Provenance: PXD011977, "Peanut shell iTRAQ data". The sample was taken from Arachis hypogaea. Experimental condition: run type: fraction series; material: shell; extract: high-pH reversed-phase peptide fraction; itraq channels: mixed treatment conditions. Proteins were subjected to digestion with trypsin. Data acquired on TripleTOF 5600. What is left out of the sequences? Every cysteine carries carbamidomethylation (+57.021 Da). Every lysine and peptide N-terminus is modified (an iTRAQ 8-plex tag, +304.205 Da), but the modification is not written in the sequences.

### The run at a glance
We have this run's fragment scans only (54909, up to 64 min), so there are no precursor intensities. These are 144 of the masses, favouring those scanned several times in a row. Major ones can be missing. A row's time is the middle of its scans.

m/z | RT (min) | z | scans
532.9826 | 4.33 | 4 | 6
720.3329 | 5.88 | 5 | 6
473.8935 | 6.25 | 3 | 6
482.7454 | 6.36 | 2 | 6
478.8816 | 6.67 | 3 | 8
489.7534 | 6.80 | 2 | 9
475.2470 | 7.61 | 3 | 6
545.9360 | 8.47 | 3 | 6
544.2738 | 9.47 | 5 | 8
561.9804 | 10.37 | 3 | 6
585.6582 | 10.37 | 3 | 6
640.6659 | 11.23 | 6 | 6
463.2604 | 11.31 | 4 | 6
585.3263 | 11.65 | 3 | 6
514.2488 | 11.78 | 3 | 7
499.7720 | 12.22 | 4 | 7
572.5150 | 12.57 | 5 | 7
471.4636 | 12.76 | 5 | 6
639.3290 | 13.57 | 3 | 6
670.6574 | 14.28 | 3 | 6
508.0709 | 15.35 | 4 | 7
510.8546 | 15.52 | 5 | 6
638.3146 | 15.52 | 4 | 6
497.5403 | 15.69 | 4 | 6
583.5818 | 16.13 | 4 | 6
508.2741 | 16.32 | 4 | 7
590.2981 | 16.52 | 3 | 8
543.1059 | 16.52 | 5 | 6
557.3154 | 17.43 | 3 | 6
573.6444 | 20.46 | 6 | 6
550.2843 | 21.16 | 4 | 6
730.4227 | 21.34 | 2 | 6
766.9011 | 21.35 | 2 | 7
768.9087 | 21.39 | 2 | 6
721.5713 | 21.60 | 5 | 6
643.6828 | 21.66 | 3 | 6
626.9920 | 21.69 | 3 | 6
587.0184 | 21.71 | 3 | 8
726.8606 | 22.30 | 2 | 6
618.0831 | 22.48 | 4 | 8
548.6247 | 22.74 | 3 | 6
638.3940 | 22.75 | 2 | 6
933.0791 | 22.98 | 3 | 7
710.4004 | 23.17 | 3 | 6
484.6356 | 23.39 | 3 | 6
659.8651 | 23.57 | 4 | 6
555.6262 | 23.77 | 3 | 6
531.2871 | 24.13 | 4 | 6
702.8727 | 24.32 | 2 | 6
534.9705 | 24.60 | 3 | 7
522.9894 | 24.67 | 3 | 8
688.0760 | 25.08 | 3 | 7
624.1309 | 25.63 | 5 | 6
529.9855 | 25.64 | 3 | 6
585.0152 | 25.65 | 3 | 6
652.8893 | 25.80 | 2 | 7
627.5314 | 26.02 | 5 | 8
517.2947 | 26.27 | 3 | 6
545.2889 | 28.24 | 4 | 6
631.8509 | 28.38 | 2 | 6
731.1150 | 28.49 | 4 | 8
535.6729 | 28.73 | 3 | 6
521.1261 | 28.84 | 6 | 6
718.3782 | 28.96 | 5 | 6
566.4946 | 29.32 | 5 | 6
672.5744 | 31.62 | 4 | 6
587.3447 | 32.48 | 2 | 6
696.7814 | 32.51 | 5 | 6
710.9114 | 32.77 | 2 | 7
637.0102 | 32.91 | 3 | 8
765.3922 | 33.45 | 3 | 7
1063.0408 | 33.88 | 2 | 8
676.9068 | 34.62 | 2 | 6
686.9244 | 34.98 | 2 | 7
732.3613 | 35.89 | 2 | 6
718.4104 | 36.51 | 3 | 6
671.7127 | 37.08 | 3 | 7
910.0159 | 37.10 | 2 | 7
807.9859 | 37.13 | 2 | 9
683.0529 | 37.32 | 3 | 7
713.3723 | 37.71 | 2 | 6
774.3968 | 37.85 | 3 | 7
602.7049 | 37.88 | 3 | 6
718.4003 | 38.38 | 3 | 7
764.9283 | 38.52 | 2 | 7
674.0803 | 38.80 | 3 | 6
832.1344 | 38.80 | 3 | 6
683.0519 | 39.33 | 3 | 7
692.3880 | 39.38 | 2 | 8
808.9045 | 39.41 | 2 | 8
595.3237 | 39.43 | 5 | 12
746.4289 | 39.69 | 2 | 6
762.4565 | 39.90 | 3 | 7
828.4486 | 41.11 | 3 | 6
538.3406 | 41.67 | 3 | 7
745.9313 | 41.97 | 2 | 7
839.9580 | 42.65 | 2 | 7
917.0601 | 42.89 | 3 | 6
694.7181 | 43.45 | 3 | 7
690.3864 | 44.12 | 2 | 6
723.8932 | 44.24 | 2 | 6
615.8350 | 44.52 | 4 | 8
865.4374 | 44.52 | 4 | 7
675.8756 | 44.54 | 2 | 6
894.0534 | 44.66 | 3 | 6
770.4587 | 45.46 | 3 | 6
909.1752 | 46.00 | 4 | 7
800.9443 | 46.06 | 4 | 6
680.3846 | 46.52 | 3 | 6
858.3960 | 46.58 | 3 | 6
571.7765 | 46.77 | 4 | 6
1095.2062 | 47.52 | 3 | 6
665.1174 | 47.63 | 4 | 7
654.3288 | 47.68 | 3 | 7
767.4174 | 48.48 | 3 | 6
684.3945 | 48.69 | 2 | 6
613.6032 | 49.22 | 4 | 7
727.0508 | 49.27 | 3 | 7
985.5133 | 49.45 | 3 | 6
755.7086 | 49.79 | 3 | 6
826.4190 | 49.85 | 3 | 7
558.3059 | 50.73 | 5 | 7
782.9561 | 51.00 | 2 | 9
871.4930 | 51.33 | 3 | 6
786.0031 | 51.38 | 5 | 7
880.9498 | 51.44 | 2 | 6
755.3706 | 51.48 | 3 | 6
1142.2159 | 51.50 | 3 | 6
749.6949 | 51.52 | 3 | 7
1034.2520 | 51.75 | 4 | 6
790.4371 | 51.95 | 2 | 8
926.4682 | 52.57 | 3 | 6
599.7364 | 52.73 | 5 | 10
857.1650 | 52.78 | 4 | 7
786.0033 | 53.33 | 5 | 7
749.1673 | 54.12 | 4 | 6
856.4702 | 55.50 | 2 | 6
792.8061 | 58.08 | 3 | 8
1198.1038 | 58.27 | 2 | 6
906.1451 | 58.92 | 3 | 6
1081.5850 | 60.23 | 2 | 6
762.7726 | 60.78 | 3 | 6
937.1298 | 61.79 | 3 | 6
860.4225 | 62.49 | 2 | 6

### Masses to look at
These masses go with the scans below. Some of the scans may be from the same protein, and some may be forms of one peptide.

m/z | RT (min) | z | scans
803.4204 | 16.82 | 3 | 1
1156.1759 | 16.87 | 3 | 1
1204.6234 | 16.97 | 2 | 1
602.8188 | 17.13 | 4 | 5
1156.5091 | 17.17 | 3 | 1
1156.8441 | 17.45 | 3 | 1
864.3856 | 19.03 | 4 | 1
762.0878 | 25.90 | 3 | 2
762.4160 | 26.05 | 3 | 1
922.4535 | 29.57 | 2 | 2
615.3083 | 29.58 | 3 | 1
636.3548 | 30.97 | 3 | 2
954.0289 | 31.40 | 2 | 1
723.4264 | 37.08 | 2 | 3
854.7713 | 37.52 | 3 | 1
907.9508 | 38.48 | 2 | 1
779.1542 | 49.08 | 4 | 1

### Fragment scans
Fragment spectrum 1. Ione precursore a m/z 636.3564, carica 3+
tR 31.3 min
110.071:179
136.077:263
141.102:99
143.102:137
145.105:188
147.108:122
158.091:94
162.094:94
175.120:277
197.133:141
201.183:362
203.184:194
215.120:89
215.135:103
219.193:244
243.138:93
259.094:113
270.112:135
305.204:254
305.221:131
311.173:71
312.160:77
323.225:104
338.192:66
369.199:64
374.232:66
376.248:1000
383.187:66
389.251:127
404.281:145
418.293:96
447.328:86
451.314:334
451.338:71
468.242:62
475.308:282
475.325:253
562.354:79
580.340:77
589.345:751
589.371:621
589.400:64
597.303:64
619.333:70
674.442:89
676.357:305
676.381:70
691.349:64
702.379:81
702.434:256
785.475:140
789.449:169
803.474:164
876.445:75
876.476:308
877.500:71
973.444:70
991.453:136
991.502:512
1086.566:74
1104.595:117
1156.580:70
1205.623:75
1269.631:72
What it could be:
1) AVNITIN(deam)SIGTELTR: very strong
Source protein: V-type proton ATPase subunit (Ahy_A04g017692, A0A444ZQB2)
Peak labels:
175.120,y1
389.251,y3
619.333,y5
676.357,y6
789.449,y7
876.476,y8
991.502,y9
1104.595,y10
1205.623,y11
376.248,b1
475.325,b2
589.371,b3
702.434,b4
158.091,y1-NH3
1086.566,y10-H2O
785.475,b5-H2O
447.328,a2

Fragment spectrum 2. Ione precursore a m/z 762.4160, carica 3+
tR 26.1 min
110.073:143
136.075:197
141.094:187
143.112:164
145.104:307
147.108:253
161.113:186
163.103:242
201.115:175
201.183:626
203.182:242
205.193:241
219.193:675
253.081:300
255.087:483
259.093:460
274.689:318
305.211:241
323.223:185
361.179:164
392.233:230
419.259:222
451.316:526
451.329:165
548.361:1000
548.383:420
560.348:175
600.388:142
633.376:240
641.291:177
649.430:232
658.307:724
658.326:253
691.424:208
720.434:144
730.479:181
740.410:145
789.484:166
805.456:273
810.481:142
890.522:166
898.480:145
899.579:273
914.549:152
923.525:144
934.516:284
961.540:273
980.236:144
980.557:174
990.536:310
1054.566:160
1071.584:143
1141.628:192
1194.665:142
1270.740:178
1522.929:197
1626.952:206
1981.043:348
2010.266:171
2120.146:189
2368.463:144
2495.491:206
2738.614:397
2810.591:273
What it could be: unassigned

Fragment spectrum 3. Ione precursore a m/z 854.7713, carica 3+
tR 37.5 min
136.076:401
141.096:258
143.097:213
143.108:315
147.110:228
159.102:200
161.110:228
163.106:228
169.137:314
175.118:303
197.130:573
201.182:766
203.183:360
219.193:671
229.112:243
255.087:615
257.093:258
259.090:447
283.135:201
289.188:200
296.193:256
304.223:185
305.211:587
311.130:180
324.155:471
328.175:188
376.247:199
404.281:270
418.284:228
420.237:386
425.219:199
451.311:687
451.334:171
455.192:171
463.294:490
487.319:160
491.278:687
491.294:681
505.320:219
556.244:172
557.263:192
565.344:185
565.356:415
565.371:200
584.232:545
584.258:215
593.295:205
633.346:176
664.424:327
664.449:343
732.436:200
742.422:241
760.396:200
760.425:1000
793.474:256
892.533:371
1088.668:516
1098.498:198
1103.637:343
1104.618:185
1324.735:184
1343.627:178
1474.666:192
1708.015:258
What it could be:
1) WPTAPPEMEMPVVEVNK: strong
Source protein: Cyclin delta-3 (Ahy_Scaffold1g106933, A0A444WTE4)
Peak labels:
451.311,y1
565.356,y2
664.424,y3
793.474,y4
892.533,y5
1088.668,y7
491.294,b1
760.425,b4
1343.627,b9
1474.666,b10
742.422,b4-H2O
463.294,a1
296.193,internal-PVV
324.155,internal-PPE
455.192,internal-PPEM
584.232,internal-PPEME
305.211,whole tag

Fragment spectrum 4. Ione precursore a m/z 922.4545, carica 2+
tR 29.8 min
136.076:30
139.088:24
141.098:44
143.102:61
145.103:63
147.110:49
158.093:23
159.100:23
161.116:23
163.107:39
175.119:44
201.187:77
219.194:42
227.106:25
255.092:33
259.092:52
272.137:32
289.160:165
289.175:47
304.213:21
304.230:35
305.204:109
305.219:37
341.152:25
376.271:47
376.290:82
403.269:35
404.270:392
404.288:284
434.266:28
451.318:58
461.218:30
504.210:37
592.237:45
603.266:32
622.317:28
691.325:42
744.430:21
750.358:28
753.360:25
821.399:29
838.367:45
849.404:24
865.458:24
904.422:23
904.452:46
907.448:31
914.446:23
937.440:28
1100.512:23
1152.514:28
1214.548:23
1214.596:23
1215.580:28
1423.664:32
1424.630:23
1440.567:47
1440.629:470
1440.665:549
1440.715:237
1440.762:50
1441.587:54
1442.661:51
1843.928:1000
What it could be:
1) VPENYVFVMGDNR: very strong
Source protein: signal peptidase I (Ahy_A03g014392, A0A445DXM4)
Peak labels:
175.119,y1
289.160,y2
461.218,y4
691.325,y6
937.440,y8
1100.512,y9
1214.548,y10
1440.665,y12
404.288,b1
744.430,b4
1440.762,b10
158.093,y1-NH3
272.137,y2-NH3
376.290,a1
504.210,internal-PENY
136.076,imm Y

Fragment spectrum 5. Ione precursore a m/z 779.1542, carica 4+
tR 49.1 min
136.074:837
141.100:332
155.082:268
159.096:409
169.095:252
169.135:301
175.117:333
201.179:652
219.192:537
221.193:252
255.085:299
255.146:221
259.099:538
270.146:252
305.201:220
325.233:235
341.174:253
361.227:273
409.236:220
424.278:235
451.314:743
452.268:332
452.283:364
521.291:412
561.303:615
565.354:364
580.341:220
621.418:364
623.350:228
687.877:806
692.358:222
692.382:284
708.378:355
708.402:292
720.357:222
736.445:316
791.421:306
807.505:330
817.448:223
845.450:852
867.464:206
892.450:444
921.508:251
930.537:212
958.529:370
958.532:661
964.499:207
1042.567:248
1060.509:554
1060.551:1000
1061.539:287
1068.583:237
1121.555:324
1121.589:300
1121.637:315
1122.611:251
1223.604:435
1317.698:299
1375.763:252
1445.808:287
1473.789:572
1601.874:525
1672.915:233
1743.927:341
What it could be:
1) FQQHIYPVGVAGAAFYPATAVMESVR: very strong
Source protein: UspA domain-containing protein (Ahy_A02g005845, A0A445E857)
Peak labels:
175.117,y1
361.227,y3
720.357,y6
791.421,y7
892.450,y8
1060.551,y10
1223.604,y11
452.283,b1
580.341,b2
708.402,b3
845.450,b4
958.532,b5
1121.589,b6
561.303,b6^2
687.877,b9^2
1473.789,b10
1601.874,b12
1672.915,b13
1743.927,b14
424.278,a1
930.537,a5
1445.808,a10
141.100,internal-PA-CO
169.095,internal-PA
136.074,imm Y

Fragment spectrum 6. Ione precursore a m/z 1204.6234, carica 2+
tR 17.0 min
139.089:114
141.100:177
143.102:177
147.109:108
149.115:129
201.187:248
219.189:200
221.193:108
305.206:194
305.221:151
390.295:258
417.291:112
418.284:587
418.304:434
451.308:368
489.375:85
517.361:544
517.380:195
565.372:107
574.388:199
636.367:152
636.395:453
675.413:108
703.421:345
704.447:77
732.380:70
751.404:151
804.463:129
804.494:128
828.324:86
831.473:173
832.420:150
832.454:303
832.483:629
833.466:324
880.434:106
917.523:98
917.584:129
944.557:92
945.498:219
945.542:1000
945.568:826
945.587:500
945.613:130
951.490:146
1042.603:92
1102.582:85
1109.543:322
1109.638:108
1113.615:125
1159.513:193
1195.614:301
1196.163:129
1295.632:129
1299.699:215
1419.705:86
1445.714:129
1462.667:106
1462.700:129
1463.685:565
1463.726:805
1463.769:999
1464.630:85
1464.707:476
What it could be:
1) IVGEEIPAGEGTAEDANK: very strong
Source protein: a variant or close relative of Hyaluronan/mRNA-binding protein domain-containing protein (Ahy_B09g095376, A0A444XDN9)
Peak labels:
565.372,y2
636.395,y3
951.490,y6
1295.632,y10
1463.726,y12
732.380,y12^2
418.304,b1
517.361,b2
574.388,b3
703.421,b4
832.483,b5
945.568,b6
1042.603,b7
1299.699,b10
1445.714,y12-H2O
390.295,a1
489.375,a2
1195.614,precursor-H2O^2

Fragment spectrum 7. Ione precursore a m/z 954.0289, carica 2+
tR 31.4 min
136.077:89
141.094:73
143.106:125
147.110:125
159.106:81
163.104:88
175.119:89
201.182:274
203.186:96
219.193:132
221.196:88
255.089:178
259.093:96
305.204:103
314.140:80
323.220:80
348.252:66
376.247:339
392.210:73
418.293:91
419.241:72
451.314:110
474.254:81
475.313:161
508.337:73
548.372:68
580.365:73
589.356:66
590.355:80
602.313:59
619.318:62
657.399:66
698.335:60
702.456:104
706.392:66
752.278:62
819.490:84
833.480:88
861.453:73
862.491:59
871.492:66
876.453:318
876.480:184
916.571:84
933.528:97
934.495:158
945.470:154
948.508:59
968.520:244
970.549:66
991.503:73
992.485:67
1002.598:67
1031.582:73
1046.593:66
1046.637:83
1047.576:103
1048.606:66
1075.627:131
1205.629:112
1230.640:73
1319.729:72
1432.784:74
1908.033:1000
The same neutral mass as scan 1, in a different charge state and at about the same time. The peaks in common include that scan's b1, b2, y1, y8, y9 and y11.
What it could be:
1) AVNITIN(deam)SIGTELTR: very strong
Source protein: V-type proton ATPase subunit (Ahy_A04g017692, A0A444ZQB2)
Peak labels:
175.119,y1
876.480,y8
991.503,y9
1205.629,y11
1432.784,y13
376.247,b1
475.313,b2
589.356,b3
702.456,b4
916.571,b6
602.313,y5-NH3
348.252,a1

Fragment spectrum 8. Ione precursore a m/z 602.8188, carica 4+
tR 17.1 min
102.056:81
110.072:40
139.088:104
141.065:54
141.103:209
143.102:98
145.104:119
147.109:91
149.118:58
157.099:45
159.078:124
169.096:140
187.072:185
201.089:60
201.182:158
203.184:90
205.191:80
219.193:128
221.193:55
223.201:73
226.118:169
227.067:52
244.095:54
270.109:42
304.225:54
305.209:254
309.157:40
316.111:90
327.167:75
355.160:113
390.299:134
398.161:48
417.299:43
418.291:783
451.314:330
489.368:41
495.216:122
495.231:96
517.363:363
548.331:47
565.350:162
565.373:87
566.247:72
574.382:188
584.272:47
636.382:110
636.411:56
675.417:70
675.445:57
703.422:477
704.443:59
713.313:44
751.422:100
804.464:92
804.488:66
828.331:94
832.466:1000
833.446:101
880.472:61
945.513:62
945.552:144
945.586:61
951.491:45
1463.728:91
The same neutral mass as scan 6, at another charge and at about the same time. The peaks in common include that scan's b2, b3, b4, b5, b6, y3, y6 and y12.
What it could be:
1) IVGEEIPAGEGTAEDANK: very strong
Source protein: a variant or close relative of Hyaluronan/mRNA-binding protein domain-containing protein (Ahy_B09g095376, A0A444XDN9)
Peak labels:
451.314,y1
565.350,y2
636.382,y3
751.422,y4
880.472,y5
951.491,y6
1463.728,y12
418.291,b1
517.363,b2
574.382,b3
703.422,b4
832.466,b5
945.552,b6
548.331,y2-NH3
390.299,a1
489.368,a2
141.103,internal-PA-CO
169.096,internal-PA
187.072,internal-GE
226.118,internal-PAG
316.111,internal-GEE
355.160,internal-PAGE
305.209,whole tag

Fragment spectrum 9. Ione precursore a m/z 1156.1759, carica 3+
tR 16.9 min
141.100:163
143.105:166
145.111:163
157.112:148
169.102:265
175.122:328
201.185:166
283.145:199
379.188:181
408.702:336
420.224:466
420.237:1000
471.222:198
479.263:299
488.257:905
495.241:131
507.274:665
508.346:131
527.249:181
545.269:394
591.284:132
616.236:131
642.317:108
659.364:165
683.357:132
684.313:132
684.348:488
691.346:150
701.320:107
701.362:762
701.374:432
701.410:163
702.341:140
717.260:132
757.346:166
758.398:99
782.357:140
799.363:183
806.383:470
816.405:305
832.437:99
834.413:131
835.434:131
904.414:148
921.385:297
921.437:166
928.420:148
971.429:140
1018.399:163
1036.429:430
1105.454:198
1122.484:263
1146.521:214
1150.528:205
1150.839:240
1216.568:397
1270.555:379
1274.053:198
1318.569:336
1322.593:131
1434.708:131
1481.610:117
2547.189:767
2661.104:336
What it could be:
1) DSPSDDNSFPAAGGPANQVAFEGDDGRPSER: strong
Source protein: a variant or close relative of Hyaluronan/mRNA-binding protein domain-containing protein (Ahy_B09g095376, A0A444XDN9)
Peak labels:
175.122,y1
701.374,y6
816.405,y7
408.702,y7^2
1216.568,y24^2
420.237,b1
507.274,b2
691.346,b4
806.383,b5
1122.484,b8
471.222,y4-NH3
683.357,y6-H2O
684.348,y6-NH3
799.363,y7-NH3
971.429,y9-NH3
1318.569,y12-NH3
1322.593,y26-NH3^2
1105.454,b8-NH3
1150.528,precursor-NH3^3

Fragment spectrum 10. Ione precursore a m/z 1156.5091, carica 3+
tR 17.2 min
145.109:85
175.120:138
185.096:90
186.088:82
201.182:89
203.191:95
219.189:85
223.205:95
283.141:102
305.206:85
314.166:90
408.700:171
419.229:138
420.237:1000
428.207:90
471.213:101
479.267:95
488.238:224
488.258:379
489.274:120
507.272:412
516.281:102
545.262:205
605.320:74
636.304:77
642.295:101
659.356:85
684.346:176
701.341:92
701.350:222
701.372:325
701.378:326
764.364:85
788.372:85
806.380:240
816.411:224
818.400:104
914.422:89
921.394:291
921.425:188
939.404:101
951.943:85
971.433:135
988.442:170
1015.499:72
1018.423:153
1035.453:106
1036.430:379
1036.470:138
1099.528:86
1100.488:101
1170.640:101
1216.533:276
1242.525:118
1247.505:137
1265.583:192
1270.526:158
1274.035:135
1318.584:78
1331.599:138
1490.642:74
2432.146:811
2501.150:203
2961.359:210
Compared with scan 9, this peptide measures about 1.00 Da heavier. Recurring here: that scan's b1, b2, b5, y1, y6, y7 and y7^2.
What it could be:
1) DSPSDDN(deam)SFPAAGGPANQVAFEGDDGRPSER: moderate
Source protein: a variant or close relative of Hyaluronan/mRNA-binding protein domain-containing protein (Ahy_B09g095376, A0A444XDN9), if the peptide is right
Peak labels:
175.120,y1
488.238,y4
701.372,y6
816.411,y7
408.700,y7^2
988.442,y9
1099.528,y22^2
2432.146,y24
1331.599,y26^2
420.237,b1
507.272,b2
806.380,b5
921.425,b6
1036.430,b7
1270.526,b9
1490.642,b27^2
471.213,y4-NH3
314.166,y5-NH3^2
684.346,y6-NH3
971.433,y9-NH3
1247.505,y11-NH3
1318.584,y12-NH3
914.422,y17-NH3^2
1265.583,y25-NH3^2
788.372,b5-H2O
1018.423,b7-H2O
479.267,a2
186.088,internal-AN
283.141,internal-PAN

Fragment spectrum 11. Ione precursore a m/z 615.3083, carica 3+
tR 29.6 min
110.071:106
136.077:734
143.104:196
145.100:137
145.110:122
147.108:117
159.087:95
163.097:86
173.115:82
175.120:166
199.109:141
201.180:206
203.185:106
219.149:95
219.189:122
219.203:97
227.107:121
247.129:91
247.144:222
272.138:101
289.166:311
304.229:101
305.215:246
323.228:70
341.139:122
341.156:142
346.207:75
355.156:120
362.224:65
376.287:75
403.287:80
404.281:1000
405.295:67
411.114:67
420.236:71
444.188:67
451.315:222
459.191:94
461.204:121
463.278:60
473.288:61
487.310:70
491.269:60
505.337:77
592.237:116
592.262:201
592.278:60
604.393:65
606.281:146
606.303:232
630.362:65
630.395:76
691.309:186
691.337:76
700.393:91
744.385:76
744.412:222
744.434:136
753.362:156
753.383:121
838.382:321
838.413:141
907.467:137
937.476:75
Same neutral mass as scan 4, at another charge and at about the same time. Shared peaks include that scan's b1, b4, y1, y2 and y6.
What it could be:
1) VPENYVFVMGDNR: very strong
Source protein: signal peptidase I (Ahy_A03g014392, A0A445DXM4)
Peak labels:
175.120,y1
289.166,y2
461.204,y4
592.262,y5
691.309,y6
838.382,y7
404.281,b1
630.362,b3
744.412,b4
907.467,b5
272.138,y2-NH3
444.188,y4-NH3
376.287,a1
136.077,imm Y

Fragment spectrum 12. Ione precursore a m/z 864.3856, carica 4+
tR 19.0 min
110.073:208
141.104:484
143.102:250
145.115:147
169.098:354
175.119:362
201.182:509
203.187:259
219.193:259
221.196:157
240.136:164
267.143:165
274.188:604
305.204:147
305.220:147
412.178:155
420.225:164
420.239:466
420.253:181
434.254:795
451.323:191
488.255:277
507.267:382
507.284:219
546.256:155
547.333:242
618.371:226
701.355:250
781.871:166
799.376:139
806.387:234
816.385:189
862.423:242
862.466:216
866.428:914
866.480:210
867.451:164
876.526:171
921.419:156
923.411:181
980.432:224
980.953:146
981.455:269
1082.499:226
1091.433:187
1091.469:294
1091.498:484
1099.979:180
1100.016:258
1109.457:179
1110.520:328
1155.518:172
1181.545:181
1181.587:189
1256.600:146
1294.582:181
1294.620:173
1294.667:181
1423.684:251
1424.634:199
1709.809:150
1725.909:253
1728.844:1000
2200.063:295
What it could be:
1) DSPSDDTSFPAAGGPAN(deam)QVAFEGDDGRPSER: moderate
Source protein: Hyaluronan/mRNA-binding protein domain-containing protein (Ahy_B09g095376, A0A444XDN9), if the peptide is right
Peak labels:
175.119,y1
488.255,y4
701.355,y6
816.385,y7
781.871,y14^2
923.411,y17^2
980.432,y19^2
1100.016,y22^2
420.239,b1
507.267,b2
806.387,b5
921.419,b6
1424.634,b11
799.376,y7-NH3
1091.498,y22-NH3^2
1091.469,b8-H2O
240.136,internal-PAA

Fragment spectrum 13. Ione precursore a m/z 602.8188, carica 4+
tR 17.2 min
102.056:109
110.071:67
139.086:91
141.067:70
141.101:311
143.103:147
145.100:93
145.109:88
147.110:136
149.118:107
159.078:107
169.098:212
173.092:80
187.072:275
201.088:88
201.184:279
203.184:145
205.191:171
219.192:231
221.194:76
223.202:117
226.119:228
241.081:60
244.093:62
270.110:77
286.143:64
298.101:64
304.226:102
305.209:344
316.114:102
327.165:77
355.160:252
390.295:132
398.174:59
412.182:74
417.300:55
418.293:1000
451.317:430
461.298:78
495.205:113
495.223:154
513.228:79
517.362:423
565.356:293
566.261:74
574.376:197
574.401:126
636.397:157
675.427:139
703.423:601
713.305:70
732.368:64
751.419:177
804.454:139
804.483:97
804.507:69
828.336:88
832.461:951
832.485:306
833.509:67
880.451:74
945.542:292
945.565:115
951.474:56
The same precursor as scan 8 and at about the same time. Recurring here: that scan's b3, b4, b5, b6, y1, y2, y3 and y4.
What it could be:
1) IVGEEIPAGEGTAEDANK: very strong
Source protein: a variant or close relative of Hyaluronan/mRNA-binding protein domain-containing protein (Ahy_B09g095376, A0A444XDN9)
Peak labels:
451.317,y1
565.356,y2
636.397,y3
751.419,y4
880.451,y5
732.368,y12^2
418.293,b1
517.362,b2
574.376,b3
703.423,b4
832.461,b5
945.565,b6
390.295,a1
675.427,a4
173.092,internal-TA
298.101,internal-GEE-H2O
316.114,internal-GEE
355.160,internal-PAGE
412.182,internal-PAGEG
513.228,internal-PAGEGT
305.209,whole tag

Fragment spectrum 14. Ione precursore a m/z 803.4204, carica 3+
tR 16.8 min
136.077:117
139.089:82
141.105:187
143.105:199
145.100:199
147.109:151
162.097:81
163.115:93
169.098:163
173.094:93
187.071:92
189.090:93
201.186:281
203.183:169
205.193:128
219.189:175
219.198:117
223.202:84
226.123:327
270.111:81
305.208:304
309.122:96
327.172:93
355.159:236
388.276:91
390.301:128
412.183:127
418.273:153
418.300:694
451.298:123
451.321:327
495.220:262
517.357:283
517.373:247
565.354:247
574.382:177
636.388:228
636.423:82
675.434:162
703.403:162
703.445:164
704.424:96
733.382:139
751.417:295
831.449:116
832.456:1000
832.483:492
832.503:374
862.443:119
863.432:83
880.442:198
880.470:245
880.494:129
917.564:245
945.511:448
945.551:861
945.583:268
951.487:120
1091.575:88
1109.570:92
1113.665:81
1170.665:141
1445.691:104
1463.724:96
The same neutral mass as scan 8, at another charge and at about the same time. Recurring here: that scan's b6, y1, y2, y3, y4, y5, y6 and y12.
What it could be:
1) IVGEEIPAGEGTAEDANK: very strong
Source protein: a variant or close relative of Hyaluronan/mRNA-binding protein domain-containing protein (Ahy_B09g095376, A0A444XDN9)
Peak labels:
451.321,y1
565.354,y2
636.388,y3
751.417,y4
880.470,y5
951.487,y6
1109.570,y8
1463.724,y12
418.300,b1
517.373,b2
574.382,b3
832.483,b5
945.551,b6
1113.665,b8
1170.665,b9
862.443,y5-H2O
863.432,y5-NH3
1091.575,y8-H2O
1445.691,y12-H2O
390.301,a1
917.564,a6
355.159,internal-PAGE
412.183,internal-PAGEG

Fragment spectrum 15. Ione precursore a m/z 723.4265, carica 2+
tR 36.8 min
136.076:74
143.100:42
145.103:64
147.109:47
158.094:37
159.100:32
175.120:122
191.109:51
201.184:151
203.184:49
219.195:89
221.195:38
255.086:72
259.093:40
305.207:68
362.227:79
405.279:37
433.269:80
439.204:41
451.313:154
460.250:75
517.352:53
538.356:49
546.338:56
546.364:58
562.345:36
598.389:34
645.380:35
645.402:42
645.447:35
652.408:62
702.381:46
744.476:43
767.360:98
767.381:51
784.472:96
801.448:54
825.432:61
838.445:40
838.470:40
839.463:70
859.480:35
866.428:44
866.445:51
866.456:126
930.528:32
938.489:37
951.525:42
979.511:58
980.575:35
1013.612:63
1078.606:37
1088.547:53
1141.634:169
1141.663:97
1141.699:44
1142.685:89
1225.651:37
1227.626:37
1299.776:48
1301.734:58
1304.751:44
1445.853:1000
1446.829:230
What it could be:
1) GALVVLEGLDR: strong
Source protein: Thymidylate kinase (Ahy_A08g040258, A0A445BZD7)
Peak labels:
175.120,y1
460.250,y4
702.381,y6
801.448,y7
1013.612,y9
433.269,b2
546.364,b3
158.094,y1-NH3
405.279,a2

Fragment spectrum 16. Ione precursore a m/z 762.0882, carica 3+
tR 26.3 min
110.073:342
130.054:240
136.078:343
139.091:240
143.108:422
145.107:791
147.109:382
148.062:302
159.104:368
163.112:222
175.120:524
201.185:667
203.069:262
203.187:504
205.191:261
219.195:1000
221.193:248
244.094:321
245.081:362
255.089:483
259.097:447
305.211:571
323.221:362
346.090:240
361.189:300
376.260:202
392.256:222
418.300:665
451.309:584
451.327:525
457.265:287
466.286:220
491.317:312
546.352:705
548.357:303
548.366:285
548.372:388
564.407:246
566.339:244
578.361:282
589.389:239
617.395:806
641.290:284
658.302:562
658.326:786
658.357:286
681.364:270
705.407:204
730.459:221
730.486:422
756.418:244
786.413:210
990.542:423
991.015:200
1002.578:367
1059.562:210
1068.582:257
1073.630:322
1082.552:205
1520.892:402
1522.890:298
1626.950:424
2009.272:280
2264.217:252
What it could be:
1) SVSINEFLKPAEGER: strong
Source protein: Hyaluronan/mRNA-binding protein domain-containing protein (Ahy_B09g095376, A0A444XDN9)
Peak labels:
175.120,y1
361.189,y3
658.326,y6
491.317,b2
578.361,b3
1626.950,b9
641.290,y6-NH3
756.418,precursor-NH3^3

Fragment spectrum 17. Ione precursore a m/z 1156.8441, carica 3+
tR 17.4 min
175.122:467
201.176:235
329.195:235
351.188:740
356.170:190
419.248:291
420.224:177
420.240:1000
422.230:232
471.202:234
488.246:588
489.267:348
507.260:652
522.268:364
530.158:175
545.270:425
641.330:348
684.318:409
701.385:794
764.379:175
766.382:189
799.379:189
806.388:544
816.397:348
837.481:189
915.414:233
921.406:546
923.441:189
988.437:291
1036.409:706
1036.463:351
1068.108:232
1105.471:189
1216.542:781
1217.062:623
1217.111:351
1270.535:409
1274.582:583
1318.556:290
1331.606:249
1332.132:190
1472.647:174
What it could be:
1) DSPSDDN(deam)SFPAAGGPAN(deam)QVAFEGDDGRPSER: very weak
2) DSPSDDN(deam)SFPAAGGPANQVAFEGDDGRPSER isolated at M+1: very weak
3) DSPSDDN(deam)SFPAAGGPANQ(deam)VAFEGDDGRPSER: very weak
4) DSPSDDNSFPAAGGPAN(deam)QVAFEGDDGRPSER isolated at M+1: very weak
Source protein: a variant or close relative of Hyaluronan/mRNA-binding protein domain-containing protein (Ahy_B09g095376, A0A444XDN9)
Peak labels for the leading candidate:
175.122,y1
488.246,y4
351.188,y6^2
816.397,y7
988.437,y9
1217.062,y24^2
1274.582,y25^2
420.240,b1
806.388,b5
921.406,b6
1270.535,b9
799.379,y7-NH3
1318.556,y12-NH3
1472.647,y29-H2O^2
489.267,b2-H2O
1105.471,b8-H2O

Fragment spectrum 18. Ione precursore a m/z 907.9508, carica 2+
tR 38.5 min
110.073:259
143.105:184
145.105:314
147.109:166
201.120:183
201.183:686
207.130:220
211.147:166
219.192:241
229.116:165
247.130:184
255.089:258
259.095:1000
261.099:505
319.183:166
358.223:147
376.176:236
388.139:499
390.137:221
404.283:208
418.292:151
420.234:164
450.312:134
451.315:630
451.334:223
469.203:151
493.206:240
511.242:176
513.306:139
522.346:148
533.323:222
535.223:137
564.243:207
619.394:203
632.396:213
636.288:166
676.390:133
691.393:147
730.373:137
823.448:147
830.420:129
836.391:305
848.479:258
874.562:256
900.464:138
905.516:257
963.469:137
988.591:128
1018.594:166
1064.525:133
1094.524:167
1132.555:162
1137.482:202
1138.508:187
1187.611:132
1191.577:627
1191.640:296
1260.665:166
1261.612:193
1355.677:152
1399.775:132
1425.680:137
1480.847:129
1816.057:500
What it could be: unknown

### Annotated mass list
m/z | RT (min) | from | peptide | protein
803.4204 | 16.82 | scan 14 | IVGEEIPAGEGTAEDANK | a variant or close relative of Hyaluronan/mRNA-binding protein domain-containing protein (A0A444XDN9)
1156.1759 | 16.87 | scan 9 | DSPSDDNSFPAAGGPANQVAFEGDDGRPSER | a variant or close relative of Hyaluronan/mRNA-binding protein domain-containing protein (A0A444XDN9)
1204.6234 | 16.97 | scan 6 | IVGEEIPAGEGTAEDANK | a variant or close relative of Hyaluronan/mRNA-binding protein domain-containing protein (A0A444XDN9)
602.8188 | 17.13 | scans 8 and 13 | IVGEEIPAGEGTAEDANK | a variant or close relative of Hyaluronan/mRNA-binding protein domain-containing protein (A0A444XDN9)
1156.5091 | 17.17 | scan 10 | DSPSDDN(deam)SFPAAGGPANQVAFEGDDGRPSER (uncertain) | a variant or close relative of Hyaluronan/mRNA-binding protein domain-containing protein (A0A444XDN9), if the peptide is right
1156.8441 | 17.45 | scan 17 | DSPSDDN(deam)SFPAAGGPAN(deam)QVAFEGDDGRPSER (modification uncertain) | a variant or close relative of Hyaluronan/mRNA-binding protein domain-containing protein (A0A444XDN9)
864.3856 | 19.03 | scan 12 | DSPSDDTSFPAAGGPAN(deam)QVAFEGDDGRPSER (uncertain) | Hyaluronan/mRNA-binding protein domain-containing protein (A0A444XDN9), if the peptide is right
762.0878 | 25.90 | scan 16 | SVSINEFLKPAEGER | Hyaluronan/mRNA-binding protein domain-containing protein (A0A444XDN9)
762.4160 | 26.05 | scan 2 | unknown | -
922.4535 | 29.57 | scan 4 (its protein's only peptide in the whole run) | VPENYVFVMGDNR | signal peptidase I (A0A445DXM4) (rests on one peptide)
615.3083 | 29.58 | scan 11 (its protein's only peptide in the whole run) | VPENYVFVMGDNR | signal peptidase I (A0A445DXM4) (rests on one peptide)
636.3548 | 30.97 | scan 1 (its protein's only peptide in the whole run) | AVNITIN(deam)SIGTELTR | V-type proton ATPase subunit (A0A444ZQB2) (rests on one peptide)
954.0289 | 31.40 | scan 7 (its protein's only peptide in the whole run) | AVNITIN(deam)SIGTELTR | V-type proton ATPase subunit (A0A444ZQB2) (rests on one peptide)
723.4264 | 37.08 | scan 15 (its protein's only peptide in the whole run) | GALVVLEGLDR | Thymidylate kinase (A0A445BZD7) (rests on one peptide)
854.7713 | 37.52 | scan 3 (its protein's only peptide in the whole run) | WPTAPPEMEMPVVEVNK | Cyclin delta-3 (A0A444WTE4) (rests on one peptide)
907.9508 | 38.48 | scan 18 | unknown | -
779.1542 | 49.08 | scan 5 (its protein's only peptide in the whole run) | FQQHIYPVGVAGAAFYPATAVMESVR | UspA domain-containing protein (A0A445E857) (rests on one peptide)

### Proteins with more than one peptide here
- Scans 6, 8, 9, 13, 14, 16 and 17: 3 peptides of Hyaluronan/mRNA-binding protein domain-containing protein (Ahy_B09g095376, A0A444XDN9) or of its close relatives. Scans 10 and 12 may belong here too.